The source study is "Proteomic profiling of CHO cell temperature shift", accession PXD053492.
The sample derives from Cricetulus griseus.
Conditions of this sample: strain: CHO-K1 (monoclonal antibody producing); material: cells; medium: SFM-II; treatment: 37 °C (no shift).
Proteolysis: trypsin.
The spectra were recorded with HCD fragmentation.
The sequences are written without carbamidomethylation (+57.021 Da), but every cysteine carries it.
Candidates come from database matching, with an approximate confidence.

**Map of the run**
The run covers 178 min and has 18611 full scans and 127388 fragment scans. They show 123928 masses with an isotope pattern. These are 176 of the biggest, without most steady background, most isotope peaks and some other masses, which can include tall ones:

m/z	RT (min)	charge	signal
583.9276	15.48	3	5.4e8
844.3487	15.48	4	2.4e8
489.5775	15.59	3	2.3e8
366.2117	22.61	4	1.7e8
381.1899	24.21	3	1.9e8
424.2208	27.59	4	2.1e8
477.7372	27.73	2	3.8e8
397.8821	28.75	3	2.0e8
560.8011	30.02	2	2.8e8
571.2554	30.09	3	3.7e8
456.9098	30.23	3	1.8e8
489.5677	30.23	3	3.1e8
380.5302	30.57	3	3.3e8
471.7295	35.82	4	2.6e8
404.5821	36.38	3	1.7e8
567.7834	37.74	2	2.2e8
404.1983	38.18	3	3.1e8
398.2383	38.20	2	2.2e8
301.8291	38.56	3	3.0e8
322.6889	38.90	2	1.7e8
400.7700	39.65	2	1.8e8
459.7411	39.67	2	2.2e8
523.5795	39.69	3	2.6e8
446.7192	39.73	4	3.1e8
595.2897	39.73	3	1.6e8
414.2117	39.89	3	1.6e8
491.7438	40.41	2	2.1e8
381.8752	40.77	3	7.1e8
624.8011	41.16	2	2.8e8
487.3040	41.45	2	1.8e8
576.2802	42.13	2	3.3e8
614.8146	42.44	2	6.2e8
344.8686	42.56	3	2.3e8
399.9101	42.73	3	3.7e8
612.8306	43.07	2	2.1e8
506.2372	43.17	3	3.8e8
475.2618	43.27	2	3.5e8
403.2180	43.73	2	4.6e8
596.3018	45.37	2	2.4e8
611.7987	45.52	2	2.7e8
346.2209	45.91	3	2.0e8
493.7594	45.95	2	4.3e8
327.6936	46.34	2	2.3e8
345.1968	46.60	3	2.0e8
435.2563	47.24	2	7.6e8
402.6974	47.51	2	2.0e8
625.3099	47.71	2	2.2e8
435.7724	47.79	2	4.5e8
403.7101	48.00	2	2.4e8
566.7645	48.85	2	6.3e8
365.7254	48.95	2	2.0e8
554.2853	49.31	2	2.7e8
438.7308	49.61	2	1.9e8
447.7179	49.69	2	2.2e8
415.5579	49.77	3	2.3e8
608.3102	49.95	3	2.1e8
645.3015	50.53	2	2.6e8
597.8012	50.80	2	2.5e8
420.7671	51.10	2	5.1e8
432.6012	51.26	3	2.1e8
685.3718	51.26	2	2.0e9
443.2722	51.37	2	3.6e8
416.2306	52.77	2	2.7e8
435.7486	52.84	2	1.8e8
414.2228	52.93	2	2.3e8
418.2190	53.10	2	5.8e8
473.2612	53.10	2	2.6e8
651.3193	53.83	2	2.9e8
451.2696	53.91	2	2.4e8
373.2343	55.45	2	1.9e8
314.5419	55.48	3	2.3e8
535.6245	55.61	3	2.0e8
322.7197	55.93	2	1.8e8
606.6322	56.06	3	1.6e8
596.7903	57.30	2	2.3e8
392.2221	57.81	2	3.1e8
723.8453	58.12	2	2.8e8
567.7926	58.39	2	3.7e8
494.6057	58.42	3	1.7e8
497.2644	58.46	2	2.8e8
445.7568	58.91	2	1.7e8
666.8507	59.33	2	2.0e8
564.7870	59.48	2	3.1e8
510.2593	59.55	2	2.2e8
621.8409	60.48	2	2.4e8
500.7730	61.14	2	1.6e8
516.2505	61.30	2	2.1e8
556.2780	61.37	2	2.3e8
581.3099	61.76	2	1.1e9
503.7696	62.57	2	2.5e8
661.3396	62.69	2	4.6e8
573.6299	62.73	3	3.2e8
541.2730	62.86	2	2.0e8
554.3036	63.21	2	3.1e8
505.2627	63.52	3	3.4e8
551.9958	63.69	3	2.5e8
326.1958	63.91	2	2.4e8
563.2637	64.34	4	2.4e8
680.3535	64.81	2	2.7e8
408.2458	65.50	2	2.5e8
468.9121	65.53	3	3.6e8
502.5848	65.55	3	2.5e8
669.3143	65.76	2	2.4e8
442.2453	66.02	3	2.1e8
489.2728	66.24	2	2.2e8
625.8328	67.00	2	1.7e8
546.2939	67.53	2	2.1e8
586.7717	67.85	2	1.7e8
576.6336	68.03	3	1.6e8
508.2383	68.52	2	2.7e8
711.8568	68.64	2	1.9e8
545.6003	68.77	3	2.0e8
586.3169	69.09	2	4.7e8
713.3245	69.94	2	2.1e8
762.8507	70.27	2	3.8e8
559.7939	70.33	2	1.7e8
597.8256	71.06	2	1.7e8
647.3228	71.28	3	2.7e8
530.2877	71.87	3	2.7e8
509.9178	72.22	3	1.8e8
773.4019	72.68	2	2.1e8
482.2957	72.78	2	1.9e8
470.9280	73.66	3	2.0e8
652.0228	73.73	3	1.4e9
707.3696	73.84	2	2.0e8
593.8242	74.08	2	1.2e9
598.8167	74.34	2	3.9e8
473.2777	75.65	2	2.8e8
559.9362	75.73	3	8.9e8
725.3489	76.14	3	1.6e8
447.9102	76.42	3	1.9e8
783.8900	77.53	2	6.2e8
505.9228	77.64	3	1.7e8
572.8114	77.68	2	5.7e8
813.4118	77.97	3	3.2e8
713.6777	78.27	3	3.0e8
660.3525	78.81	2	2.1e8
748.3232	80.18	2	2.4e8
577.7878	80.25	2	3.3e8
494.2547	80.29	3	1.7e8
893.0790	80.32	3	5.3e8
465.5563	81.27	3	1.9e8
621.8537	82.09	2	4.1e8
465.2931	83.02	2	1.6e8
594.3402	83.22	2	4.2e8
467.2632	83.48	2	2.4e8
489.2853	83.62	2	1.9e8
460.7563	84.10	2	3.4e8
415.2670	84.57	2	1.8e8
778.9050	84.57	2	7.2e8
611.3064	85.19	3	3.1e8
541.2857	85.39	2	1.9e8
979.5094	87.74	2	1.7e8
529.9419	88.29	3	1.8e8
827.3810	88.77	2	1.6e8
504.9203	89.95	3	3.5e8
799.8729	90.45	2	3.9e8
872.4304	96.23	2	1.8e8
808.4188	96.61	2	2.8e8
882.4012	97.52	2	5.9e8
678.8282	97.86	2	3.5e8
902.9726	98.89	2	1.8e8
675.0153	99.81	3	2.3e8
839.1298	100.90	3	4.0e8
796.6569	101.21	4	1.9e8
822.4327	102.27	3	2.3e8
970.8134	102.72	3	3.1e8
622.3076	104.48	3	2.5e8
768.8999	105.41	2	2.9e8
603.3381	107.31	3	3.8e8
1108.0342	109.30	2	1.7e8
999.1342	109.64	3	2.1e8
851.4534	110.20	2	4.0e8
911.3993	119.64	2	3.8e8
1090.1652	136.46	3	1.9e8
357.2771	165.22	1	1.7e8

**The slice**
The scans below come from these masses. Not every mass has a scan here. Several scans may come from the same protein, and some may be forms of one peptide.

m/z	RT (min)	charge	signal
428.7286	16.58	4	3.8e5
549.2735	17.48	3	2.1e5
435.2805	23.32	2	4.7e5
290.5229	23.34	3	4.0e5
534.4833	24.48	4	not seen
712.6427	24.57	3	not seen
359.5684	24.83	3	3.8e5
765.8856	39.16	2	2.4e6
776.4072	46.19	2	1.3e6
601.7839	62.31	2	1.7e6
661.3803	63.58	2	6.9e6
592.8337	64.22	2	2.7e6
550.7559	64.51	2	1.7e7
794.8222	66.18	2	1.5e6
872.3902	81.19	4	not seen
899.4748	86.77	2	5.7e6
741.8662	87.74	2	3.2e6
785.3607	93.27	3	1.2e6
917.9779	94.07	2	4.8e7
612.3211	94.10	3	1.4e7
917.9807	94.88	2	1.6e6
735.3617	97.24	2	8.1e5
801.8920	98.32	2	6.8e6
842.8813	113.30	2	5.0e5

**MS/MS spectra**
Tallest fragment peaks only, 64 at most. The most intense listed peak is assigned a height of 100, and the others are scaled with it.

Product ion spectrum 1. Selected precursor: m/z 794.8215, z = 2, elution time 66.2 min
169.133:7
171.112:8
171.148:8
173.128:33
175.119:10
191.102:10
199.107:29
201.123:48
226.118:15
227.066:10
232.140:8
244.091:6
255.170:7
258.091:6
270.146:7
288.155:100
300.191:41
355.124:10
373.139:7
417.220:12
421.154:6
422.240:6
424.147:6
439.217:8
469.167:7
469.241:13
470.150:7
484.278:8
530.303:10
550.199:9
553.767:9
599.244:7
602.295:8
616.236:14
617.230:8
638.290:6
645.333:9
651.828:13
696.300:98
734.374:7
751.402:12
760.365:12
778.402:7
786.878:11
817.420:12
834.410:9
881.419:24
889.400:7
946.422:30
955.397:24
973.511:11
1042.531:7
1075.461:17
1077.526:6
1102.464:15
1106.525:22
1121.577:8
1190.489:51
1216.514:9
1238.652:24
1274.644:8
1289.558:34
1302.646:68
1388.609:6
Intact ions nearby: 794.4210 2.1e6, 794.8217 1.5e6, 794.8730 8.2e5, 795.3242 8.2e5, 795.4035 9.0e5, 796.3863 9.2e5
Best match: EDQNFCVPCYEK - high
Protein: Four and a half LIM domains 2 (Fhl2, G3H5P2)
Marked peaks:
169.133:7 = ?
171.112:8 = ?
171.148:8 = ?
173.128:33 = ?
175.119:10 = ?
191.102:10 = ?
199.107:29 = ?
201.123:48 = ?
226.118:15 = ?
227.066:10 = b2-H2O
232.140:8 = ?
244.091:6 = ?
255.170:7 = ?
258.091:6 = ?
270.146:7 = ?
288.155:100 = ?
300.191:41 = ?
355.124:10 = b3-H2O
373.139:7 = ?
417.220:12 = ?
421.154:6 = internal PCY
422.240:6 = ?
424.147:6 = ?
439.217:8 = y3
469.167:7 = b4-H2O
469.241:13 = ?
470.150:7 = b4-NH3
484.278:8 = ?
530.303:10 = ?
550.199:9 = ?
553.767:9 = ?
599.244:7 = y4
602.295:8 = ?
616.236:14 = b5-H2O
617.230:8 = ?
638.290:6 = ?
645.333:9 = ?
651.828:13 = ?
696.300:98 = y5
734.374:7 = ?
751.402:12 = ?
760.365:12 = ?
778.402:7 = ?
786.878:11 = ?
817.420:12 = ?
834.410:9 = ?
881.419:24 = ?
889.400:7 = ?
946.422:30 = ?
955.397:24 = y7
973.511:11 = ?
1042.531:7 = ?
1075.461:17 = ?
1077.526:6 = ?
1102.464:15 = y8
1106.525:22 = ?
1121.577:8 = ?
1190.489:51 = ?
1216.514:9 = y9
1238.652:24 = ?
1274.644:8 = ?
1289.558:34 = ?
1302.646:68 = ?
1388.609:6 = ?
Probable second peptide in the scan: SLVVDEGEDDLGQGR, 2+, precursor 794.87. Ions: y1 175.119, b2 201.123, y2 232.140, b3 300.191, y4 417.220, y5 530.303, y6 645.333, y8 889.400, y9 946.422, y10 1075.461, y11 1190.489, y12 1289.558

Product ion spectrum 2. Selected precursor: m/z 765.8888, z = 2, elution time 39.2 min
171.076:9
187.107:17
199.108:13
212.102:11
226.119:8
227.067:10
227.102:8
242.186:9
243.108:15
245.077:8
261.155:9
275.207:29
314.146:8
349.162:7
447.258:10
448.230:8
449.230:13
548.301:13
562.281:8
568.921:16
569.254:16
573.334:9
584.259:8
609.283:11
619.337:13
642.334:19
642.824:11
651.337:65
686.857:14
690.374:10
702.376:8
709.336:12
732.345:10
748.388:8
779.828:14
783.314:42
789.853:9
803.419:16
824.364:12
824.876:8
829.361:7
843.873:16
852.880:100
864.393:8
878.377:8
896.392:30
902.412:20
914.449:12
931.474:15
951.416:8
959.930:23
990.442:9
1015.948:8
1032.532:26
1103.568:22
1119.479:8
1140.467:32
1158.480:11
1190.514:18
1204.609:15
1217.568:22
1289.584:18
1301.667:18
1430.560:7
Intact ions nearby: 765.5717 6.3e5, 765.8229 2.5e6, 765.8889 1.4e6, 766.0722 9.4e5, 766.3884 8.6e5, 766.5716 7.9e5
Best match: ASAPTATQTEALQNK - high
Protein: Pyridoxal-dependent decarboxylase domain-containing protein 1 (H671_1g2072, A0A061IPF9)
Marked peaks:
171.076:9 = ?
187.107:17 = ?
199.108:13 = ?
212.102:11 = b3-H2O
226.119:8 = ?
227.067:10 = ?
227.102:8 = ?
242.186:9 = ?
243.108:15 = ?
245.077:8 = ?
261.155:9 = y2
275.207:29 = ?
314.146:8 = ?
349.162:7 = ?
447.258:10 = ?
448.230:8 = ?
449.230:13 = ?
548.301:13 = ?
562.281:8 = ?
568.921:16 = ?
569.254:16 = ?
573.334:9 = y5
584.259:8 = ?
609.283:11 = ?
619.337:13 = ?
642.334:19 = y12-H2O++
642.824:11 = y12-NH3++
651.337:65 = y12++
686.857:14 = y13++
690.374:10 = ?
702.376:8 = y6
709.336:12 = ?
732.345:10 = ?
748.388:8 = ?
779.828:14 = ?
783.314:42 = ?
789.853:9 = ?
803.419:16 = y7
824.364:12 = ?
824.876:8 = ?
829.361:7 = ?
843.873:16 = ?
852.880:100 = ?
864.393:8 = ?
878.377:8 = ?
896.392:30 = ?
902.412:20 = ?
914.449:12 = y8-NH3
931.474:15 = y8
951.416:8 = ?
959.930:23 = ?
990.442:9 = ?
1015.948:8 = ?
1032.532:26 = y9
1103.568:22 = y10
1119.479:8 = ?
1140.467:32 = ?
1158.480:11 = ?
1190.514:18 = ?
1204.609:15 = y11
1217.568:22 = ?
1289.584:18 = ?
1301.667:18 = y12
1430.560:7 = ?

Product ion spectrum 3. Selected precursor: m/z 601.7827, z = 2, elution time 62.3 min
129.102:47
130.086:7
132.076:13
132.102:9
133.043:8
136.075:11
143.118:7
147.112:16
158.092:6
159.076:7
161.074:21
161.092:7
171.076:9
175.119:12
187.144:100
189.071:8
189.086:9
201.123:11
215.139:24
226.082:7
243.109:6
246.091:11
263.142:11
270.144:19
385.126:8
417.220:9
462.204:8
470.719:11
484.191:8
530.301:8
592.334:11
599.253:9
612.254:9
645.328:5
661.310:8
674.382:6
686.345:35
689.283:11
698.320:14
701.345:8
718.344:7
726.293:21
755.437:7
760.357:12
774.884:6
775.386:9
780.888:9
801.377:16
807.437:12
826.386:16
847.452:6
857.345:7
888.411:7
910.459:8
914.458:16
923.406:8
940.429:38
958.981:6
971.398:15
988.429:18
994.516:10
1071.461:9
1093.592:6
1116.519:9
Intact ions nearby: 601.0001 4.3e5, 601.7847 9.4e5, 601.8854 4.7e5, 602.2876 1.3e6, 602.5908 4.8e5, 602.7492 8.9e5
Best match: TICSHVQNMI - high
Protein: Large ribosomal subunit protein uL6 (I79_002692, G3GY37)
Marked peaks:
129.102:47 = ?
130.086:7 = ?
132.076:13 = ?
132.102:9 = y1
133.043:8 = imm. C(cam)
136.075:11 = ?
143.118:7 = ?
147.112:16 = ?
158.092:6 = ?
159.076:7 = ?
161.074:21 = ?
161.092:7 = ?
171.076:9 = ?
175.119:12 = ?
187.144:100 = a2
189.071:8 = ?
189.086:9 = ?
201.123:11 = ?
215.139:24 = b2
226.082:7 = ?
243.109:6 = ?
246.091:11 = ?
263.142:11 = y2
270.144:19 = ?
385.126:8 = internal CSH
417.220:9 = ?
462.204:8 = b4
470.719:11 = b8++
484.191:8 = ?
530.301:8 = ?
592.334:11 = ?
599.253:9 = b5
612.254:9 = ?
645.328:5 = ?
661.310:8 = ?
674.382:6 = ?
686.345:35 = ?
689.283:11 = ?
698.320:14 = b6
701.345:8 = ?
718.344:7 = ?
726.293:21 = ?
755.437:7 = ?
760.357:12 = ?
774.884:6 = ?
775.386:9 = ?
780.888:9 = ?
801.377:16 = ?
807.437:12 = ?
826.386:16 = b7
847.452:6 = ?
857.345:7 = ?
888.411:7 = ?
910.459:8 = ?
914.458:16 = ?
923.406:8 = b8-NH3
940.429:38 = b8
958.981:6 = ?
971.398:15 = y8-NH3
988.429:18 = y8
994.516:10 = ?
1071.461:9 = b9
1093.592:6 = ?
1116.519:9 = ?

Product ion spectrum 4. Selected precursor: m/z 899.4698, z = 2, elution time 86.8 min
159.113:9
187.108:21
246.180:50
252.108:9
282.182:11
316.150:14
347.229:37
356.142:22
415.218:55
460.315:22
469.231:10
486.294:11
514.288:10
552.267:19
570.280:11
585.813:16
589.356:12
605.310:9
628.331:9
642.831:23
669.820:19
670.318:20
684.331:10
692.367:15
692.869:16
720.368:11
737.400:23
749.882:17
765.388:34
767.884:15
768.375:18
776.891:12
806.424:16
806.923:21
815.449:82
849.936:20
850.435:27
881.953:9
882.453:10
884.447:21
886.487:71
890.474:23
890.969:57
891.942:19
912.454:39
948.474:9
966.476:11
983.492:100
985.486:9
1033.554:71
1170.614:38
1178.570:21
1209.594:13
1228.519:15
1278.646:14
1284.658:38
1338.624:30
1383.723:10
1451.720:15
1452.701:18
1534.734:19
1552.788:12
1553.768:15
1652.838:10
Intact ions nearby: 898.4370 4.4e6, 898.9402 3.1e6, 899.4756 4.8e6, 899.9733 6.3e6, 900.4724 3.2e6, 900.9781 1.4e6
Best match: VSLDVNHFAPEELTVK - high
Protein: Heat shock protein beta-1 (Hspb1, A0A8C2QII0)
Marked peaks:
159.113:9 = a2
187.108:21 = b2
246.180:50 = y2
252.108:9 = internal NH
282.182:11 = b3-H2O
316.150:14 = internal SLD
347.229:37 = y3
356.142:22 = internal PEE
415.218:55 = b4
460.315:22 = y4
469.231:10 = internal PEEL
486.294:11 = a5
514.288:10 = b5
552.267:19 = ?
570.280:11 = internal PEELT
585.813:16 = y10++
589.356:12 = y5
605.310:9 = ?
628.331:9 = b6
642.831:23 = y11++
669.820:19 = b12++
670.318:20 = b12++ isotope
684.331:10 = ?
692.367:15 = y12++
692.869:16 = y12++ isotope
720.368:11 = ?
737.400:23 = ?
749.882:17 = y13++
765.388:34 = b7
767.884:15 = b14-H2O++
768.375:18 = b14-NH3++
776.891:12 = b14++
806.424:16 = y14++
806.923:21 = y14++ isotope
815.449:82 = y7
849.936:20 = y15++
850.435:27 = y15++ isotope
881.953:9 = ?
882.453:10 = ?
884.447:21 = ?
886.487:71 = y8
890.474:23 = precursor-H2O++
890.969:57 = precursor-NH3++
891.942:19 = ?
912.454:39 = b8
948.474:9 = ?
966.476:11 = b9-NH3
983.492:100 = b9
985.486:9 = ?
1033.554:71 = y9
1170.614:38 = y10
1178.570:21 = ?
1209.594:13 = b11
1228.519:15 = ?
1278.646:14 = ?
1284.658:38 = y11
1338.624:30 = b12
1383.723:10 = y12
1451.720:15 = b13
1452.701:18 = ?
1534.734:19 = b14-H2O
1552.788:12 = ?
1553.768:15 = ?
1652.838:10 = ?

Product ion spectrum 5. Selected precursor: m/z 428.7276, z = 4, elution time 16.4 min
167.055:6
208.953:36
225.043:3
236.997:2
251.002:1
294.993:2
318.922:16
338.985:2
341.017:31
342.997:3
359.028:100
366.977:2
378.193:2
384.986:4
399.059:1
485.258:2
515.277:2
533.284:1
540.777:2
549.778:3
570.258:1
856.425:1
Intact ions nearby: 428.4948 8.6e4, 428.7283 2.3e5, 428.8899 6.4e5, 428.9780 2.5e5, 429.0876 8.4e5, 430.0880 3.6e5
Best match: TKEGVVEITGKHEER - fairly high
Protein: Heat shock protein beta-1 (Hspb1, A0A8C2QII0)
Marked peaks:
167.055:6 = ?
208.953:36 = ?
225.043:3 = ?
236.997:2 = ?
251.002:1 = ?
294.993:2 = ?
318.922:16 = ?
338.985:2 = ?
341.017:31 = ?
342.997:3 = ?
359.028:100 = ?
366.977:2 = ?
378.193:2 = y6++
384.986:4 = ?
399.059:1 = ?
485.258:2 = y8++
515.277:2 = b5
533.284:1 = ?
540.777:2 = y9-H2O++
549.778:3 = y9++
570.258:1 = y4
856.425:1 = y7

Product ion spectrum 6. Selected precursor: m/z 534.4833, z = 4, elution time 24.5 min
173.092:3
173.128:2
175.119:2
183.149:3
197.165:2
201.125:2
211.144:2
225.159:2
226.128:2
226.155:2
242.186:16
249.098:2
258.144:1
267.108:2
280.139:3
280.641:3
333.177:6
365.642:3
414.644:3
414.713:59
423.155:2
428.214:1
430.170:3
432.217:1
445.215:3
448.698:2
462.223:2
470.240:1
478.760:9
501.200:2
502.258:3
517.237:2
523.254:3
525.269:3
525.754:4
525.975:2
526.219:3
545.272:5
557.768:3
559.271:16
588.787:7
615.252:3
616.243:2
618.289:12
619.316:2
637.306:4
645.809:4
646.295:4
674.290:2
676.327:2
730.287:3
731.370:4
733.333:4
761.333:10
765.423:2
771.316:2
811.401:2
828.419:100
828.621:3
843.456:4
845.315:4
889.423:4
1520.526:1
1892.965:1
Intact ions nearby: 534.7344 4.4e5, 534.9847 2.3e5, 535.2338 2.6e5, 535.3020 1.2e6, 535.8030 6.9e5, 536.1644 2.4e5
Best match: YEHANDDNSSLKSDPEGEK - high
Protein: Pyridoxal-dependent decarboxylase domain-containing protein 1 (H671_1g2072, A0A061IPF9)
Marked peaks:
173.092:3 = ?
173.128:2 = ?
175.119:2 = ?
183.149:3 = ?
197.165:2 = ?
201.125:2 = ?
211.144:2 = ?
225.159:2 = ?
226.128:2 = ?
226.155:2 = ?
242.186:16 = ?
249.098:2 = ?
258.144:1 = y2-H2O
267.108:2 = ?
280.139:3 = y5++
280.641:3 = ?
333.177:6 = y3
365.642:3 = b6++
414.644:3 = b7-NH3++
414.713:59 = ?
423.155:2 = b7++
428.214:1 = internal KSDP
430.170:3 = b3
432.217:1 = ?
445.215:3 = y8++
448.698:2 = ?
462.223:2 = y4
470.240:1 = ?
478.760:9 = ?
501.200:2 = b4
502.258:3 = ?
517.237:2 = ?
523.254:3 = ?
525.269:3 = ?
525.754:4 = ?
525.975:2 = ?
526.219:3 = b14+++
545.272:5 = y10++
557.768:3 = ?
559.271:16 = y5
588.787:7 = y11++
615.252:3 = b5
616.243:2 = ?
618.289:12 = ?
619.316:2 = ?
637.306:4 = y12-NH3++
645.809:4 = y12++
646.295:4 = ?
674.290:2 = y6
676.327:2 = ?
730.287:3 = b6
731.370:4 = ?
733.333:4 = ?
761.333:10 = y7
765.423:2 = ?
771.316:2 = ?
811.401:2 = ?
828.419:100 = ?
828.621:3 = ?
843.456:4 = ?
845.315:4 = b7
889.423:4 = y8
1520.526:1 = ?
1892.965:1 = ?

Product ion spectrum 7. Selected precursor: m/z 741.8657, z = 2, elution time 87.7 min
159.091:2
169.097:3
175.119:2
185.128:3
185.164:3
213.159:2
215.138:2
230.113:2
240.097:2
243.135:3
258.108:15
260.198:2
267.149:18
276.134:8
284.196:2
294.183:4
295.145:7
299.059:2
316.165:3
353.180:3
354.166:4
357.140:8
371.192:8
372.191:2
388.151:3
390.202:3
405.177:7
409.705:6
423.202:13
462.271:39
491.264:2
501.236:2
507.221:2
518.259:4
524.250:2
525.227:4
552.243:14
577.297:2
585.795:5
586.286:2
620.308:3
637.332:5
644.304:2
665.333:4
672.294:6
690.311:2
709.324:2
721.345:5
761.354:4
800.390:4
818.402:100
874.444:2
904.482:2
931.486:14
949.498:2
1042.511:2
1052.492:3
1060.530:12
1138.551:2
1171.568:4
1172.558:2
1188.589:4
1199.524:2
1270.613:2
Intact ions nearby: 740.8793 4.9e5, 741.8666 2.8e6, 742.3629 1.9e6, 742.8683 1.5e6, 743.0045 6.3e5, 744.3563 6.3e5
Best match: FFQELPGSDPAFK - high
Protein: Pyridoxal-dependent decarboxylase domain-containing protein 1 (H671_1g2072, A0A061IPF9)
Marked peaks:
159.091:2 = ?
169.097:3 = internal PA
175.119:2 = ?
185.128:3 = ?
185.164:3 = ?
213.159:2 = ?
215.138:2 = internal EL-CO
230.113:2 = internal QE-CO
240.097:2 = internal QE-H2O
243.135:3 = internal EL
258.108:15 = internal QE
260.198:2 = ?
267.149:18 = a2
276.134:8 = internal FQ
284.196:2 = ?
294.183:4 = y2
295.145:7 = b2
299.059:2 = ?
316.165:3 = internal PAF
353.180:3 = internal QEL-H2O
354.166:4 = ?
357.140:8 = internal PGSD
371.192:8 = internal QEL
372.191:2 = ?
388.151:3 = ?
390.202:3 = ?
405.177:7 = internal FQE
409.705:6 = y8++
423.202:13 = b3
462.271:39 = y4
491.264:2 = ?
501.236:2 = ?
507.221:2 = ?
518.259:4 = internal FQEL
524.250:2 = a4
525.227:4 = internal PGSDPA
552.243:14 = b4
577.297:2 = y5
585.795:5 = y11-H2O++
586.286:2 = y11-NH3++
620.308:3 = ?
637.332:5 = a5
644.304:2 = ?
665.333:4 = b5
672.294:6 = ?
690.311:2 = ?
709.324:2 = ?
721.345:5 = y7
761.354:4 = ?
800.390:4 = y8-H2O
818.402:100 = y8
874.444:2 = ?
904.482:2 = ?
931.486:14 = y9
949.498:2 = ?
1042.511:2 = y10-H2O
1052.492:3 = ?
1060.530:12 = y10
1138.551:2 = ?
1171.568:4 = y11-NH3
1172.558:2 = ?
1188.589:4 = y11
1199.524:2 = ?
1270.613:2 = ?

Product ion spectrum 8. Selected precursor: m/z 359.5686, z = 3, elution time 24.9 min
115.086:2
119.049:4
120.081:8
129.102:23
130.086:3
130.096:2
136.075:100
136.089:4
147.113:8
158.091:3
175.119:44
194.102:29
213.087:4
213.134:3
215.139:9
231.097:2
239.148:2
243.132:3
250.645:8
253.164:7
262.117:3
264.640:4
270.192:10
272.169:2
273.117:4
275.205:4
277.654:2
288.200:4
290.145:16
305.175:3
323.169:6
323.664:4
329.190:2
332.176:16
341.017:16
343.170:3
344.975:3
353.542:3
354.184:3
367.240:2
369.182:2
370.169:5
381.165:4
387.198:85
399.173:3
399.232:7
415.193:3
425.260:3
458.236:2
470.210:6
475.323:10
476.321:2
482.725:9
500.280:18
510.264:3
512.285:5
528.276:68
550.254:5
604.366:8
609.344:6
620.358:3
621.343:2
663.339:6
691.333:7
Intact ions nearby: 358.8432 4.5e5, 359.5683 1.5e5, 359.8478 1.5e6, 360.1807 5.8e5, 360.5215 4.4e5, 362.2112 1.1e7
Best match: no reliable match

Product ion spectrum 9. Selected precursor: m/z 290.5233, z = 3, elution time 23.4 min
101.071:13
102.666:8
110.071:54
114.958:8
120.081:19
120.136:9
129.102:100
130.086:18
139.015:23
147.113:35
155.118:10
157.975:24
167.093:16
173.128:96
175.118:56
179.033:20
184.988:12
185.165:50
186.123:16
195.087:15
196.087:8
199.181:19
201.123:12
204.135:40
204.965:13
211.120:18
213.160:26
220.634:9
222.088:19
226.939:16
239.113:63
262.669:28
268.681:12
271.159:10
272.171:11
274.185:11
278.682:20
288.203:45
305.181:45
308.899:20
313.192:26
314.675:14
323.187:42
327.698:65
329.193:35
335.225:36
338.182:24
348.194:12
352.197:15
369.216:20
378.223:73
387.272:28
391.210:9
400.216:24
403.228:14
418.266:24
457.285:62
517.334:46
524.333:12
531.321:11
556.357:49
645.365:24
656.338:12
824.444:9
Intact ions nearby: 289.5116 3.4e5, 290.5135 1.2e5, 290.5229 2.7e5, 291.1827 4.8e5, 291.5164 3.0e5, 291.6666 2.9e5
Best match: TVIVKGPR - high
Protein: Large ribosomal subunit protein uL6 (I79_002692, G3GY37)
Marked peaks:
101.071:13 = ?
102.666:8 = ?
110.071:54 = ?
114.958:8 = ?
120.081:19 = ?
120.136:9 = ?
129.102:100 = ?
130.086:18 = ?
139.015:23 = ?
147.113:35 = ?
155.118:10 = ?
157.975:24 = ?
167.093:16 = ?
173.128:96 = a2
175.118:56 = y1
179.033:20 = ?
184.988:12 = ?
185.165:50 = ?
186.123:16 = y5+++
195.087:15 = ?
196.087:8 = ?
199.181:19 = ?
201.123:12 = b2
204.135:40 = ?
204.965:13 = ?
211.120:18 = ?
213.160:26 = ?
220.634:9 = y4-NH3++
222.088:19 = ?
226.939:16 = ?
239.113:63 = ?
262.669:28 = ?
268.681:12 = ?
271.159:10 = ?
272.171:11 = y2
274.185:11 = ?
278.682:20 = y5++
288.203:45 = ?
305.181:45 = ?
308.899:20 = ?
313.192:26 = ?
314.675:14 = ?
323.187:42 = ?
327.698:65 = ?
329.193:35 = y3
335.225:36 = y6++
338.182:24 = ?
348.194:12 = ?
352.197:15 = ?
369.216:20 = ?
378.223:73 = ?
387.272:28 = ?
391.210:9 = ?
400.216:24 = ?
403.228:14 = ?
418.266:24 = ?
457.285:62 = y4
517.334:46 = ?
524.333:12 = ?
531.321:11 = ?
556.357:49 = y5
645.365:24 = ?
656.338:12 = ?
824.444:9 = ?
Probable second peptide in the scan: LTHVLTGK, 3+, precursor 290.18. Ions: y1 147.113, y2 204.135, y3 305.181, b3 352.197, y4 418.266, y5 517.334

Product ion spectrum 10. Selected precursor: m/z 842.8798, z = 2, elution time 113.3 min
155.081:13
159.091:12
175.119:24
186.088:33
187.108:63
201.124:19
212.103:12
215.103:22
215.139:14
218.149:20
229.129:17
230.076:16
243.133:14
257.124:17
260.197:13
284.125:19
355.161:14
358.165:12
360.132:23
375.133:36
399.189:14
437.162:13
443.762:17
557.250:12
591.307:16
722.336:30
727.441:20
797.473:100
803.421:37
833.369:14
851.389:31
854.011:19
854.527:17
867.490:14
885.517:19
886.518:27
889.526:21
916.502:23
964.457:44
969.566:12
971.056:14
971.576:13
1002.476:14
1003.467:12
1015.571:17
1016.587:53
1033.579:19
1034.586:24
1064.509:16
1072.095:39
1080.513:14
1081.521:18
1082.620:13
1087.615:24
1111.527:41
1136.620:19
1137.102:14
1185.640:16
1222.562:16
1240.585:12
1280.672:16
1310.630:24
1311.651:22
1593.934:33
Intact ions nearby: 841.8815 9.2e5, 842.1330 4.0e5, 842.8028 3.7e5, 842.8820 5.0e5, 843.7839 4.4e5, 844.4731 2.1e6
Best match: DVCAQFLEMTDDKL - high
Protein: WD repeat domain phosphoinositide-interacting protein 3 (H671_7g18787, A0A061HX56)
Marked peaks:
155.081:13 = ?
159.091:12 = ?
175.119:24 = ?
186.088:33 = ?
187.108:63 = a2
201.124:19 = ?
212.103:12 = ?
215.103:22 = b2
215.139:14 = ?
218.149:20 = ?
229.129:17 = ?
230.076:16 = ?
243.133:14 = ?
257.124:17 = ?
260.197:13 = y2
284.125:19 = ?
355.161:14 = ?
358.165:12 = ?
360.132:23 = internal CAQ
375.133:36 = b3
399.189:14 = ?
437.162:13 = ?
443.762:17 = ?
557.250:12 = ?
591.307:16 = y5
722.336:30 = y6
727.441:20 = ?
797.473:100 = ?
803.421:37 = ?
833.369:14 = y7-H2O
851.389:31 = y7
854.011:19 = ?
854.527:17 = ?
867.490:14 = ?
885.517:19 = ?
886.518:27 = ?
889.526:21 = ?
916.502:23 = ?
964.457:44 = y8
969.566:12 = ?
971.056:14 = ?
971.576:13 = ?
1002.476:14 = ?
1003.467:12 = ?
1015.571:17 = ?
1016.587:53 = ?
1033.579:19 = ?
1034.586:24 = ?
1064.509:16 = ?
1072.095:39 = ?
1080.513:14 = ?
1081.521:18 = ?
1082.620:13 = ?
1087.615:24 = ?
1111.527:41 = y9
1136.620:19 = ?
1137.102:14 = ?
1185.640:16 = ?
1222.562:16 = y10-NH3
1240.585:12 = ?
1280.672:16 = ?
1310.630:24 = y11
1311.651:22 = ?
1593.934:33 = ?

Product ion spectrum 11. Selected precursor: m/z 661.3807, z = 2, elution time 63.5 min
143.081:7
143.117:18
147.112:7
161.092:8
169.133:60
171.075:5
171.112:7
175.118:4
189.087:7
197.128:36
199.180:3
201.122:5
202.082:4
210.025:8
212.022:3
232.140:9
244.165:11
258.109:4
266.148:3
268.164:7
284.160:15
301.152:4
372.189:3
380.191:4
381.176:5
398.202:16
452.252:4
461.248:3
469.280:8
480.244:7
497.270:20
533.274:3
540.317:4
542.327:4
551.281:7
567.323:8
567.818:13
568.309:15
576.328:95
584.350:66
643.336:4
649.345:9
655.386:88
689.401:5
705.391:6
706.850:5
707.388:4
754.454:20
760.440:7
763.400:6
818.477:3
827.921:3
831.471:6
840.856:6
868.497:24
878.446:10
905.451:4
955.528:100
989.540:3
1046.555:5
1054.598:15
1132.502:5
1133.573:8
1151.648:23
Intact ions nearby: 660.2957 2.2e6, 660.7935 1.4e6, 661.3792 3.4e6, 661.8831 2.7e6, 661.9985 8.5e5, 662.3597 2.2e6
Best match: AVPVSNVAPAAIGR - high
Protein: Pyridoxal-dependent decarboxylase domain-containing protein 1 (H671_1g2072, A0A061IPF9)
Marked peaks:
143.081:7 = internal AA
143.117:18 = a2
147.112:7 = ?
161.092:8 = ?
169.133:60 = internal VP-CO
171.075:5 = ?
171.112:7 = b2
175.118:4 = y1
189.087:7 = ?
197.128:36 = internal VP
199.180:3 = ?
201.122:5 = ?
202.082:4 = internal SN
210.025:8 = ?
212.022:3 = ?
232.140:9 = y2
244.165:11 = ?
258.109:4 = ?
266.148:3 = internal PVS-H2O
268.164:7 = b3
284.160:15 = internal PVS
301.152:4 = internal VSN
372.189:3 = internal SNVA
380.191:4 = ?
381.176:5 = ?
398.202:16 = internal PVSN
452.252:4 = ?
461.248:3 = ?
469.280:8 = ?
480.244:7 = ?
497.270:20 = internal PVSNV
533.274:3 = ?
540.317:4 = ?
542.327:4 = ?
551.281:7 = b6-NH3
567.323:8 = y6-NH3
567.818:13 = y12-NH3++
568.309:15 = b6
576.328:95 = y12++
584.350:66 = y6
643.336:4 = ?
649.345:9 = ?
655.386:88 = y7
689.401:5 = ?
705.391:6 = ?
706.850:5 = ?
707.388:4 = ?
754.454:20 = y8
760.440:7 = ?
763.400:6 = ?
818.477:3 = ?
827.921:3 = ?
831.471:6 = ?
840.856:6 = ?
868.497:24 = y9
878.446:10 = ?
905.451:4 = ?
955.528:100 = y10
989.540:3 = ?
1046.555:5 = ?
1054.598:15 = y11
1132.502:5 = ?
1133.573:8 = ?
1151.648:23 = y12

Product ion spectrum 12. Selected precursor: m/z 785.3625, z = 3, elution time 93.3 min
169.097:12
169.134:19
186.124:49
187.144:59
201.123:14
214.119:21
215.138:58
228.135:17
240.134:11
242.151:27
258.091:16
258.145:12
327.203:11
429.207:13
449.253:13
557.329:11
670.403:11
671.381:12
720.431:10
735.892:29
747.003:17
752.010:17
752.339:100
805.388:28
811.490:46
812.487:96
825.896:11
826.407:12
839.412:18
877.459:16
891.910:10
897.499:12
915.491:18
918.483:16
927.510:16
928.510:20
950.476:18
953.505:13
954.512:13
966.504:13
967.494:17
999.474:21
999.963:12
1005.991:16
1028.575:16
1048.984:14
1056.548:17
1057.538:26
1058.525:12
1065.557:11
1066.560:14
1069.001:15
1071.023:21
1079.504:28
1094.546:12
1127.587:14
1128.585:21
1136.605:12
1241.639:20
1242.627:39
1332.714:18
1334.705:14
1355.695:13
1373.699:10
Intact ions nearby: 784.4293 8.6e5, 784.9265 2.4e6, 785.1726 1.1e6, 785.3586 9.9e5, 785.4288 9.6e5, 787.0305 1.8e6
Best match: VPCNTMFGSQHQMDIAFLEK selected as M+1 - low
Protein: Pyridoxal-dependent decarboxylase domain-containing protein 1 (H671_1g2072, A0A061IPF9), if the peptide is right
Marked peaks:
169.097:12 = ?
169.134:19 = a2
186.124:49 = ?
187.144:59 = ?
201.123:14 = ?
214.119:21 = ?
215.138:58 = ?
228.135:17 = ?
240.134:11 = ?
242.151:27 = ?
258.091:16 = ?
258.145:12 = y2-H2O
327.203:11 = ?
429.207:13 = ?
449.253:13 = ?
557.329:11 = ?
670.403:11 = ?
671.381:12 = ?
720.431:10 = y6
735.892:29 = ?
747.003:17 = ?
752.010:17 = y19+++
752.339:100 = y19+++ isotope
805.388:28 = ?
811.490:46 = ?
812.487:96 = ?
825.896:11 = y14++
826.407:12 = ?
839.412:18 = ?
877.459:16 = ?
891.910:10 = ?
897.499:12 = ?
915.491:18 = ?
918.483:16 = ?
927.510:16 = ?
928.510:20 = ?
950.476:18 = ?
953.505:13 = ?
954.512:13 = ?
966.504:13 = y8
967.494:17 = ?
999.474:21 = ?
999.963:12 = ?
1005.991:16 = ?
1028.575:16 = ?
1048.984:14 = ?
1056.548:17 = ?
1057.538:26 = ?
1058.525:12 = ?
1065.557:11 = ?
1066.560:14 = ?
1069.001:15 = ?
1071.023:21 = ?
1079.504:28 = ?
1094.546:12 = y9
1127.587:14 = ?
1128.585:21 = ?
1136.605:12 = ?
1241.639:20 = ?
1242.627:39 = ?
1332.714:18 = ?
1334.705:14 = ?
1355.695:13 = ?
1373.699:10 = ?

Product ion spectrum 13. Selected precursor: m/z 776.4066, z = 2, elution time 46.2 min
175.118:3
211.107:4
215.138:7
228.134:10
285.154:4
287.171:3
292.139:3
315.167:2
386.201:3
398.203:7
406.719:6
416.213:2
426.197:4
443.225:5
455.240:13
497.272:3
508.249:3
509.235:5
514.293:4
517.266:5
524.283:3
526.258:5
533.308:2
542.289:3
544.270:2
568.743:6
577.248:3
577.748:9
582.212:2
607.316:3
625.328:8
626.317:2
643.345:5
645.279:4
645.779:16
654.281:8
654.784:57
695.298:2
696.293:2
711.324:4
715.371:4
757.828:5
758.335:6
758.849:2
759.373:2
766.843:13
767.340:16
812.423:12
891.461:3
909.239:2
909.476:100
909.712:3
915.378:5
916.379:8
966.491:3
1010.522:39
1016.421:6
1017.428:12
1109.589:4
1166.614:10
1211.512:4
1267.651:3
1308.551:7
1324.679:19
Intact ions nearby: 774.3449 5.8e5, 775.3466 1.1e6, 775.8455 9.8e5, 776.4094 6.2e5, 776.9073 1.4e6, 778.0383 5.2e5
Best match: VQGTGVTPPPTPSGTR - high
Protein: Pyridoxal-dependent decarboxylase domain-containing protein 1 (H671_1g2072, A0A061IPF9)
Marked peaks:
175.118:3 = y1
211.107:4 = b2-NH3
215.138:7 = ?
228.134:10 = b2
285.154:4 = b3
287.171:3 = ?
292.139:3 = ?
315.167:2 = internal GTGV
386.201:3 = b4
398.203:7 = y8-NH3++
406.719:6 = y8++
416.213:2 = ?
426.197:4 = b5-NH3
443.225:5 = b5
455.240:13 = y9++
497.272:3 = ?
508.249:3 = ?
509.235:5 = ?
514.293:4 = a6
517.266:5 = y5
524.283:3 = b6-H2O
526.258:5 = ?
533.308:2 = ?
542.289:3 = b6
544.270:2 = ?
568.743:6 = ?
577.248:3 = ?
577.748:9 = ?
582.212:2 = ?
607.316:3 = ?
625.328:8 = b7-H2O
626.317:2 = b7-NH3
643.345:5 = b7
645.279:4 = ?
645.779:16 = ?
654.281:8 = ?
654.784:57 = ?
695.298:2 = ?
696.293:2 = ?
711.324:4 = ?
715.371:4 = y7
757.828:5 = ?
758.335:6 = ?
758.849:2 = ?
759.373:2 = ?
766.843:13 = ?
767.340:16 = ?
812.423:12 = y8
891.461:3 = y9-H2O
909.239:2 = ?
909.476:100 = y9
909.712:3 = ?
915.378:5 = ?
916.379:8 = ?
966.491:3 = ?
1010.522:39 = y10
1016.421:6 = ?
1017.428:12 = ?
1109.589:4 = y11
1166.614:10 = y12
1211.512:4 = ?
1267.651:3 = y13
1308.551:7 = ?
1324.679:19 = y14
Probable second peptide in the scan: ELPGHTGYLSCCR, 2+, precursor 775.35. Ions: y4 582.212, y5 695.298, y7 915.378, y8 1016.421

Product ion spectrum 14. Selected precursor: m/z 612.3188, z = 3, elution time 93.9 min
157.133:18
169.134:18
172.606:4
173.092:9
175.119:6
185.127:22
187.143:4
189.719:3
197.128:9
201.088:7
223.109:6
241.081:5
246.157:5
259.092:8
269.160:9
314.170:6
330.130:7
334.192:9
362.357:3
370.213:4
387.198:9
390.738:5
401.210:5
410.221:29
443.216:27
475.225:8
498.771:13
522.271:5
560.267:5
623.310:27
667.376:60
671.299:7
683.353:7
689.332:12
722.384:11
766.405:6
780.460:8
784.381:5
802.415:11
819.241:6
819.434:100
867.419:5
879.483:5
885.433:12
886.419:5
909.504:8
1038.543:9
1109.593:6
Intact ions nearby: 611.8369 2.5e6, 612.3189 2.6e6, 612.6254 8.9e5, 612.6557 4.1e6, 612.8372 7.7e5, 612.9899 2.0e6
Best match: TATQSAEITIPVTFEAR - high
Protein: Heat shock protein beta-1 (Hspb1, A0A8C2QII0)
Marked peaks:
157.133:18 = ?
169.134:18 = internal PV-CO
172.606:4 = ?
173.092:9 = b2
175.119:6 = y1
185.127:22 = ?
187.143:4 = ?
189.719:3 = ?
197.128:9 = internal PV
201.088:7 = internal AE
223.109:6 = ?
241.081:5 = ?
246.157:5 = y2
259.092:8 = ?
269.160:9 = ?
314.170:6 = internal AEI
330.130:7 = ?
334.192:9 = ?
362.357:3 = ?
370.213:4 = ?
387.198:9 = ?
390.738:5 = ?
401.210:5 = ?
410.221:29 = y7++
443.216:27 = ?
475.225:8 = ?
498.771:13 = ?
522.271:5 = y4
560.267:5 = b6
623.310:27 = y5
667.376:60 = ?
671.299:7 = b7-H2O
683.353:7 = ?
689.332:12 = ?
722.384:11 = y6
766.405:6 = ?
780.460:8 = ?
784.381:5 = b8-H2O
802.415:11 = y7-NH3
819.241:6 = ?
819.434:100 = y7
867.419:5 = ?
879.483:5 = ?
885.433:12 = b9-H2O
886.419:5 = b9-NH3
909.504:8 = ?
1038.543:9 = ?
1109.593:6 = ?

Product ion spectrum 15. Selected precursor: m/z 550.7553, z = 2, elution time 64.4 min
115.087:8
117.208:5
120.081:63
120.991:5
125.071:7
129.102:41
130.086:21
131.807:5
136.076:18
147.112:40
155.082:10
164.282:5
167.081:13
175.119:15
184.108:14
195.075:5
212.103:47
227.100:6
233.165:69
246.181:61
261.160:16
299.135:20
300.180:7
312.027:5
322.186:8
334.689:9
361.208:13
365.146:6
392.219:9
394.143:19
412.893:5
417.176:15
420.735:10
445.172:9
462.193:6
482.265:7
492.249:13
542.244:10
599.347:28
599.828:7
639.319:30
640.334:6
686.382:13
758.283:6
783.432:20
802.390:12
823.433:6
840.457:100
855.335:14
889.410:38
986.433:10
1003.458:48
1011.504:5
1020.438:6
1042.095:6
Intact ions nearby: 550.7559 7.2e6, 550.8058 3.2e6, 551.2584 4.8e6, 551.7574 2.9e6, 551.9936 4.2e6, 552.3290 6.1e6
Best match: PNSYFMDVK - high
Protein: 40S ribosomal protein S27 (Rps27, A0A061IMX1)
Marked peaks:
115.087:8 = ?
117.208:5 = ?
120.081:63 = imm. F
120.991:5 = ?
125.071:7 = ?
129.102:41 = y1-H2O
130.086:21 = y1-NH3
131.807:5 = ?
136.076:18 = imm. Y
147.112:40 = y1
155.082:10 = ?
164.282:5 = ?
167.081:13 = ?
175.119:15 = ?
184.108:14 = a2
195.075:5 = b2-NH3
212.103:47 = b2
227.100:6 = ?
233.165:69 = ?
246.181:61 = y2
261.160:16 = ?
299.135:20 = b3
300.180:7 = ?
312.027:5 = ?
322.186:8 = ?
334.689:9 = ?
361.208:13 = y3
365.146:6 = internal NSY
392.219:9 = ?
394.143:19 = internal FMD
412.893:5 = ?
417.176:15 = ?
420.735:10 = ?
445.172:9 = b4-NH3
462.193:6 = b4
482.265:7 = ?
492.249:13 = y4
542.244:10 = precursor-NH3++
599.347:28 = ?
599.828:7 = ?
639.319:30 = y5
640.334:6 = ?
686.382:13 = ?
758.283:6 = ?
783.432:20 = ?
802.390:12 = y6
823.433:6 = ?
840.457:100 = ?
855.335:14 = b7
889.410:38 = y7
986.433:10 = y8-NH3
1003.458:48 = y8
1011.504:5 = ?
1020.438:6 = ?
1042.095:6 = ?

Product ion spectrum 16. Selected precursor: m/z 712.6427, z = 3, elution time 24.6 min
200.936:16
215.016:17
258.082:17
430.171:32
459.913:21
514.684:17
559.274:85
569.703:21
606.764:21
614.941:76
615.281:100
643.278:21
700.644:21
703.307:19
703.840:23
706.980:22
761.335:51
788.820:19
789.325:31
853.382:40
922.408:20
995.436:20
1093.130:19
Best match: YEHANDDNSSLKSDPEGEK selected as M+1 - low
Protein: Pyridoxal-dependent decarboxylase domain-containing protein 1 (H671_1g2072, A0A061IPF9), if the peptide is right
Marked peaks:
200.936:16 = ?
215.016:17 = ?
258.082:17 = ?
430.171:32 = b3
459.913:21 = ?
514.684:17 = ?
559.274:85 = y5
569.703:21 = ?
606.764:21 = ?
614.941:76 = y17+++
615.281:100 = ?
643.278:21 = ?
700.644:21 = ?
703.307:19 = ?
703.840:23 = ?
706.980:22 = ?
761.335:51 = y7
788.820:19 = ?
789.325:31 = ?
853.382:40 = y16++
922.408:20 = ?
995.436:20 = ?
1093.130:19 = ?

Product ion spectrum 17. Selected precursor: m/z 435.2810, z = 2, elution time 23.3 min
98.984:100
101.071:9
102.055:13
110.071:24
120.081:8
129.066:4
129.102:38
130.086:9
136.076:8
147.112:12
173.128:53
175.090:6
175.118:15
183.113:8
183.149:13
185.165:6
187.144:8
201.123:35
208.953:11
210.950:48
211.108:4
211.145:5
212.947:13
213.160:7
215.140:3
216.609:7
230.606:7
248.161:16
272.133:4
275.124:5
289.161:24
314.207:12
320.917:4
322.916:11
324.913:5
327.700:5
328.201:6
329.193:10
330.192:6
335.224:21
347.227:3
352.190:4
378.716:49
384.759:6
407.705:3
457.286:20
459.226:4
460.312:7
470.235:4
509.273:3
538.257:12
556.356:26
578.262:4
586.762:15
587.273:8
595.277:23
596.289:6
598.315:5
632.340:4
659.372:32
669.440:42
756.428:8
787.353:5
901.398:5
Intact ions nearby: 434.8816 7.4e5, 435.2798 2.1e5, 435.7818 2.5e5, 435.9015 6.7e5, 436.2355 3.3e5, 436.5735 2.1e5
Same neutral mass as scan 9, at another charge and at about the same time. Shared peaks include that scan's b2, y1, y3, y4, y5 and y6++.
Best match: TVIVKGPR - high
Protein: Large ribosomal subunit protein uL6 (I79_002692, G3GY37)
Marked peaks:
98.984:100 = ?
101.071:9 = ?
102.055:13 = ?
110.071:24 = ?
120.081:8 = ?
129.066:4 = ?
129.102:38 = ?
130.086:9 = ?
136.076:8 = ?
147.112:12 = ?
173.128:53 = a2
175.090:6 = ?
175.118:15 = y1
183.113:8 = b2-H2O
183.149:13 = ?
185.165:6 = ?
187.144:8 = ?
201.123:35 = b2
208.953:11 = ?
210.950:48 = ?
211.108:4 = ?
211.145:5 = ?
212.947:13 = ?
213.160:7 = ?
215.140:3 = ?
216.609:7 = ?
230.606:7 = ?
248.161:16 = ?
272.133:4 = ?
275.124:5 = ?
289.161:24 = ?
314.207:12 = b3
320.917:4 = ?
322.916:11 = ?
324.913:5 = ?
327.700:5 = ?
328.201:6 = ?
329.193:10 = y3
330.192:6 = ?
335.224:21 = y6++
347.227:3 = ?
352.190:4 = ?
378.716:49 = ?
384.759:6 = y7++
407.705:3 = ?
457.286:20 = y4
459.226:4 = ?
460.312:7 = ?
470.235:4 = ?
509.273:3 = ?
538.257:12 = ?
556.356:26 = y5
578.262:4 = ?
586.762:15 = ?
587.273:8 = ?
595.277:23 = ?
596.289:6 = ?
598.315:5 = ?
632.340:4 = ?
659.372:32 = ?
669.440:42 = y6
756.428:8 = ?
787.353:5 = ?
901.398:5 = ?

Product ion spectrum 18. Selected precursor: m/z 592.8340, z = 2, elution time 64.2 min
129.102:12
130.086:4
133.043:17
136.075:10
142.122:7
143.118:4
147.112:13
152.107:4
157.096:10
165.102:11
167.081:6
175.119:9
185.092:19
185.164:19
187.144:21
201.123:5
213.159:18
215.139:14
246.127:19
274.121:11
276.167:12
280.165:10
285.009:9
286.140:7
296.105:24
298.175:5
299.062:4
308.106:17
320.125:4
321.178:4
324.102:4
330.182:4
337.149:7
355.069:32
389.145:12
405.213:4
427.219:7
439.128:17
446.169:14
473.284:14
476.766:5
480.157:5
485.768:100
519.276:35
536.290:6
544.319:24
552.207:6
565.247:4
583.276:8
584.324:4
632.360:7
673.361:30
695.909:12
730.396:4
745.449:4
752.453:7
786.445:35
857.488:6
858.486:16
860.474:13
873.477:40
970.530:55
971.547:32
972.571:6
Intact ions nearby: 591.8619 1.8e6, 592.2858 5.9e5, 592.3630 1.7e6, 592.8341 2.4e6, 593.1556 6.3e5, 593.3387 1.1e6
Best match: LTPSLEAGLQR - high
Protein: Vacuolar protein sorting-associated protein 11 homolog (I79_020105, G3I971)
Marked peaks:
129.102:12 = ?
130.086:4 = ?
133.043:17 = ?
136.075:10 = ?
142.122:7 = ?
143.118:4 = ?
147.112:13 = ?
152.107:4 = ?
157.096:10 = ?
165.102:11 = ?
167.081:6 = ?
175.119:9 = y1
185.092:19 = ?
185.164:19 = ?
187.144:21 = a2
201.123:5 = ?
213.159:18 = ?
215.139:14 = b2
246.127:19 = ?
274.121:11 = ?
276.167:12 = ?
280.165:10 = internal PSL-H2O
285.009:9 = ?
286.140:7 = internal TPS
296.105:24 = ?
298.175:5 = internal PSL
299.062:4 = ?
308.106:17 = ?
320.125:4 = ?
321.178:4 = ?
324.102:4 = ?
330.182:4 = ?
337.149:7 = ?
355.069:32 = ?
389.145:12 = ?
405.213:4 = ?
427.219:7 = internal PSLE
439.128:17 = ?
446.169:14 = ?
473.284:14 = y4
476.766:5 = y9-H2O++
480.157:5 = ?
485.768:100 = y9++
519.276:35 = ?
536.290:6 = y10++
544.319:24 = y5
552.207:6 = ?
565.247:4 = ?
583.276:8 = ?
584.324:4 = precursor-NH3++
632.360:7 = ?
673.361:30 = y6
695.909:12 = ?
730.396:4 = ?
745.449:4 = ?
752.453:7 = ?
786.445:35 = y7
857.488:6 = ?
858.486:16 = ?
860.474:13 = ?
873.477:40 = y8
970.530:55 = y9
971.547:32 = ?
972.571:6 = ?

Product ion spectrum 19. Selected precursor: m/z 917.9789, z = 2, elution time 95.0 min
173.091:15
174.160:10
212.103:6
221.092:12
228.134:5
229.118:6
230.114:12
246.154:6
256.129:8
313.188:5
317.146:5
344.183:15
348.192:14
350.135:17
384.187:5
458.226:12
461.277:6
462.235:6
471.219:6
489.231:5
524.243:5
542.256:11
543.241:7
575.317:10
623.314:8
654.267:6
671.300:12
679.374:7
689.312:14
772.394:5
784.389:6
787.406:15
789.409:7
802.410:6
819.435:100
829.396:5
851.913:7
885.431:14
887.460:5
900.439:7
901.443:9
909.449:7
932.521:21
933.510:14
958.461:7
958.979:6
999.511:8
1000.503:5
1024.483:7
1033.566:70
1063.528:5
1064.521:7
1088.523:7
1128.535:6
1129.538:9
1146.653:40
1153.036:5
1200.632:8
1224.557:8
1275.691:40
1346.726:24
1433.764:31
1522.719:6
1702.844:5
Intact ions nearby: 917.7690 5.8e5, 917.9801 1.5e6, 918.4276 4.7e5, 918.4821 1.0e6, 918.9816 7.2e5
The same neutral mass as scan 14, in a different charge state. The peaks in common include scan 14's b2, y2, y5 and y7.
Best match: TATQSAEITIPVTFEAR - high
Protein: Heat shock protein beta-1 (Hspb1, A0A8C2QII0)
Marked peaks:
173.091:15 = b2
174.160:10 = ?
212.103:6 = internal TQ-H2O
221.092:12 = ?
228.134:5 = ?
229.118:6 = ?
230.114:12 = internal TQ
246.154:6 = y2
256.129:8 = b3-H2O
313.188:5 = ?
317.146:5 = internal TQS
344.183:15 = internal EIT
348.192:14 = internal VTF
350.135:17 = ?
384.187:5 = b4-H2O
458.226:12 = ?
461.277:6 = ?
462.235:6 = ?
471.219:6 = b5-H2O
489.231:5 = b5
524.243:5 = ?
542.256:11 = b6-H2O
543.241:7 = b6-NH3
575.317:10 = ?
623.314:8 = y5
654.267:6 = ?
671.300:12 = b7-H2O
679.374:7 = ?
689.312:14 = b7
772.394:5 = ?
784.389:6 = b8-H2O
787.406:15 = ?
789.409:7 = ?
802.410:6 = ?
819.435:100 = y7
829.396:5 = ?
851.913:7 = ?
885.431:14 = b9-H2O
887.460:5 = ?
900.439:7 = ?
901.443:9 = ?
909.449:7 = ?
932.521:21 = y8
933.510:14 = ?
958.461:7 = ?
958.979:6 = ?
999.511:8 = b10-NH3
1000.503:5 = ?
1024.483:7 = ?
1033.566:70 = y9
1063.528:5 = ?
1064.521:7 = ?
1088.523:7 = ?
1128.535:6 = ?
1129.538:9 = ?
1146.653:40 = y10
1153.036:5 = ?
1200.632:8 = ?
1224.557:8 = ?
1275.691:40 = y11
1346.726:24 = y12
1433.764:31 = y13
1522.719:6 = ?
1702.844:5 = ?

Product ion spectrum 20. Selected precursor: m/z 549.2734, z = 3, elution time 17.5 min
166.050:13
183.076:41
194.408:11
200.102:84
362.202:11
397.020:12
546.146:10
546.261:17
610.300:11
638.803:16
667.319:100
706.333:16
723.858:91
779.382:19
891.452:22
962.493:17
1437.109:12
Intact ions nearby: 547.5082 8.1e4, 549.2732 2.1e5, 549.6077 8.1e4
Best match: AQIGGQEAGKSEQSGAK - high
Protein: Heat shock protein beta-1 (Hspb1, A0A8C2QII0)
Marked peaks:
166.050:13 = ?
183.076:41 = b2-NH3
194.408:11 = ?
200.102:84 = b2
362.202:11 = y4
397.020:12 = ?
546.146:10 = ?
546.261:17 = y11++
610.300:11 = y12++
638.803:16 = y13++
667.319:100 = y14++
706.333:16 = y7
723.858:91 = y15++
779.382:19 = y16-NH3++
891.452:22 = y9
962.493:17 = y10
1437.109:12 = ?

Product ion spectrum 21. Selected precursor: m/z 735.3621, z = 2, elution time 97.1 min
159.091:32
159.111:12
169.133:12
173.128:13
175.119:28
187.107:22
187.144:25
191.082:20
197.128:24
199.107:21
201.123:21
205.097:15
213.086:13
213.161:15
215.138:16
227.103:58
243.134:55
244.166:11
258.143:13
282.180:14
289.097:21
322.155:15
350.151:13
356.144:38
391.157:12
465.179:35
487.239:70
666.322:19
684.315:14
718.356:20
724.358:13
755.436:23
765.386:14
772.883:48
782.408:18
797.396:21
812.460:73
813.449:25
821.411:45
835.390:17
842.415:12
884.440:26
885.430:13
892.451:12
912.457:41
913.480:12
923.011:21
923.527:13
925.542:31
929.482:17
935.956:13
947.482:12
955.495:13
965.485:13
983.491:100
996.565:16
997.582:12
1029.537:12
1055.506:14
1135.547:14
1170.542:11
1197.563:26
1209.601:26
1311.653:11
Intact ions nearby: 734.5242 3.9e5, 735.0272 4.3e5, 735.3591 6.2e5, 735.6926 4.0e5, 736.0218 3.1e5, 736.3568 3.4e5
Compared with scan 4, the neutral mass is about 328.22 Da lighter. Shared peaks include scan 4's b2, b7, b8, b9 and b11. Shifted by that mass: scan 4's y7 to 487.239 (y4 here), y12 to 1055.506 (y9 here).
Best match: VSLDVNHFAPEEL - high
Protein: Heat shock protein beta-1 (Hspb1, A0A8C2QII0)
Marked peaks:
159.091:32 = ?
159.111:12 = a2
169.133:12 = ?
173.128:13 = ?
175.119:28 = ?
187.107:22 = b2
187.144:25 = ?
191.082:20 = ?
197.128:24 = ?
199.107:21 = ?
201.123:21 = ?
205.097:15 = ?
213.086:13 = ?
213.161:15 = ?
215.138:16 = ?
227.103:58 = ?
243.134:55 = y2-H2O
244.166:11 = ?
258.143:13 = ?
282.180:14 = b3-H2O
289.097:21 = ?
322.155:15 = ?
350.151:13 = ?
356.144:38 = internal PEE
391.157:12 = ?
465.179:35 = ?
487.239:70 = y4
666.322:19 = ?
684.315:14 = ?
718.356:20 = ?
724.358:13 = ?
755.436:23 = ?
765.386:14 = b7
772.883:48 = ?
782.408:18 = ?
797.396:21 = ?
812.460:73 = ?
813.449:25 = ?
821.411:45 = ?
835.390:17 = ?
842.415:12 = ?
884.440:26 = ?
885.430:13 = ?
892.451:12 = ?
912.457:41 = b8
913.480:12 = ?
923.011:21 = ?
923.527:13 = ?
925.542:31 = ?
929.482:17 = ?
935.956:13 = ?
947.482:12 = ?
955.495:13 = a9
965.485:13 = b9-H2O
983.491:100 = b9
996.565:16 = ?
997.582:12 = ?
1029.537:12 = ?
1055.506:14 = y9
1135.547:14 = ?
1170.542:11 = y10
1197.563:26 = ?
1209.601:26 = b11
1311.653:11 = ?

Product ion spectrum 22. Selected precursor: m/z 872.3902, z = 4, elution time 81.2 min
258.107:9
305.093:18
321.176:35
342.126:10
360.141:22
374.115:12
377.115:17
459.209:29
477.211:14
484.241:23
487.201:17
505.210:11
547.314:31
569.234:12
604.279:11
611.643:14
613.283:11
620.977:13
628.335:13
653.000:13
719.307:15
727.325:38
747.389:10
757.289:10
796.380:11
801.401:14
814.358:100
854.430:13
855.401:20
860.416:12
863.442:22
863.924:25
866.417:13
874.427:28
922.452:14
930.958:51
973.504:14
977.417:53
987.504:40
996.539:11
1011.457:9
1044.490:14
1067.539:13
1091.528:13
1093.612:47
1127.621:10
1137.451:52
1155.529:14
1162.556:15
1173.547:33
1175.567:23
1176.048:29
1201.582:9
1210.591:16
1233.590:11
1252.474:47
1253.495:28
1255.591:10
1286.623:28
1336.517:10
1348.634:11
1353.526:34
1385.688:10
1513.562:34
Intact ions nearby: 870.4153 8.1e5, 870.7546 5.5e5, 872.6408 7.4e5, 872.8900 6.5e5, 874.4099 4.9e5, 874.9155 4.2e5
Best match: CGSSLVDKPFAAKEEQLLCTDCYSNEYSSK - high
Protein: Four and a half LIM domains 2 (Fhl2, G3H5P2)
Marked peaks:
258.107:9 = internal EQ
305.093:18 = b3
321.176:35 = y3
342.126:10 = ?
360.141:22 = ?
374.115:12 = b4-H2O
377.115:17 = internal CTD
459.209:29 = ?
477.211:14 = a5
484.241:23 = y4
487.201:17 = b5-H2O
505.210:11 = b5
547.314:31 = ?
569.234:12 = y9++
604.279:11 = b6
611.643:14 = ?
613.283:11 = y5
620.977:13 = b17+++
628.335:13 = ?
653.000:13 = ?
719.307:15 = b7
727.325:38 = y6
747.389:10 = ?
757.289:10 = y12++
796.380:11 = ?
801.401:14 = ?
814.358:100 = y7
854.430:13 = ?
855.401:20 = ?
860.416:12 = ?
863.442:22 = ?
863.924:25 = ?
866.417:13 = ?
874.427:28 = b16++
922.452:14 = b17-NH3++
930.958:51 = b17++
973.504:14 = ?
977.417:53 = y8
987.504:40 = b18++
996.539:11 = ?
1011.457:9 = ?
1044.490:14 = ?
1067.539:13 = b19++
1091.528:13 = b10
1093.612:47 = ?
1127.621:10 = ?
1137.451:52 = y9
1155.529:14 = ?
1162.556:15 = b11
1173.547:33 = ?
1175.567:23 = b21++
1176.048:29 = ?
1201.582:9 = ?
1210.591:16 = ?
1233.590:11 = b12
1252.474:47 = y10
1253.495:28 = ?
1255.591:10 = b22++
1286.623:28 = ?
1336.517:10 = y11-NH3
1348.634:11 = ?
1353.526:34 = y11
1385.688:10 = ?
1513.562:34 = y12

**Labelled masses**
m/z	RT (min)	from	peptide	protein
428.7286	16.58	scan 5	TKEGVVEITGKHEER	Hspb1
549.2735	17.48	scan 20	AQIGGQEAGKSEQSGAK	Hspb1
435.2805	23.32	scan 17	TVIVKGPR	Large ribosomal subunit protein uL6 (G3GY37)
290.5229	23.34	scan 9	TVIVKGPR	Large ribosomal subunit protein uL6 (G3GY37)
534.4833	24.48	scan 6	YEHANDDNSSLKSDPEGEK	Pyridoxal-dependent decarboxylase domain-containing protein 1 (A0A061IPF9)
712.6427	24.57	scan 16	YEHANDDNSSLKSDPEGEK selected as M+1 (uncertain)	Pyridoxal-dependent decarboxylase domain-containing protein 1 (A0A061IPF9), if the peptide is right
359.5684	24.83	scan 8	not assigned	-
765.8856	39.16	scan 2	ASAPTATQTEALQNK	Pyridoxal-dependent decarboxylase domain-containing protein 1 (A0A061IPF9)
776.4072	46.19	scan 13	VQGTGVTPPPTPSGTR	Pyridoxal-dependent decarboxylase domain-containing protein 1 (A0A061IPF9)
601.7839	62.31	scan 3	TICSHVQNMI	Large ribosomal subunit protein uL6 (G3GY37)
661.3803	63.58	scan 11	AVPVSNVAPAAIGR	Pyridoxal-dependent decarboxylase domain-containing protein 1 (A0A061IPF9)
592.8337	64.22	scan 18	LTPSLEAGLQR	Vacuolar protein sorting-associated protein 11 homolog (G3I971)
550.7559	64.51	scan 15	PNSYFMDVK	Rps27
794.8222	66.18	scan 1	EDQNFCVPCYEK	Fhl2
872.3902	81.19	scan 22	CGSSLVDKPFAAKEEQLLCTDCYSNEYSSK	Fhl2
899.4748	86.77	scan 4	VSLDVNHFAPEELTVK	Hspb1
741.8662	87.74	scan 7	FFQELPGSDPAFK	Pyridoxal-dependent decarboxylase domain-containing protein 1 (A0A061IPF9)
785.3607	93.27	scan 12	VPCNTMFGSQHQMDIAFLEK selected as M+1 (uncertain)	Pyridoxal-dependent decarboxylase domain-containing protein 1 (A0A061IPF9), if the peptide is right
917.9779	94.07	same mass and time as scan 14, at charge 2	TATQSAEITIPVTFEAR	Hspb1
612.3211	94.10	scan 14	TATQSAEITIPVTFEAR	Hspb1
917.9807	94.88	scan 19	TATQSAEITIPVTFEAR	Hspb1
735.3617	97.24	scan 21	VSLDVNHFAPEEL	Hspb1
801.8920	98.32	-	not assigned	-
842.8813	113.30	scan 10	DVCAQFLEMTDDKL	WD repeat domain phosphoinositide-interacting protein 3 (A0A061HX56)

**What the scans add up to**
- Scans 1 and 22: 2 peptides of Four and a half LIM domains 2 (Fhl2, G3H5P2). These scans cover residues 71-100 and 145-156 of its 279 residues.
- Scans 2, 6, 7, 11 and 13: 5 peptides of Pyridoxal-dependent decarboxylase domain-containing protein 1 (H671_1g2072, A0A061IPF9). These scans cover residues 394-420, 525-543, 681-696 and 755-769 of its 805 residues. Scans 12 and 16 may belong here too.
- Scans 3, 9 and 17: 2 peptides of Large ribosomal subunit protein uL6 (I79_002692, G3GY37). These scans cover residues 24-31 and 72-81 of its 199 residues.
- Scans 4, 5, 14, 19, 20 and 21: 5 peptides of Heat shock protein beta-1 (Hspb1, A0A8C2QII0). These scans cover residues 105-135 and 180-213 of its 213 residues.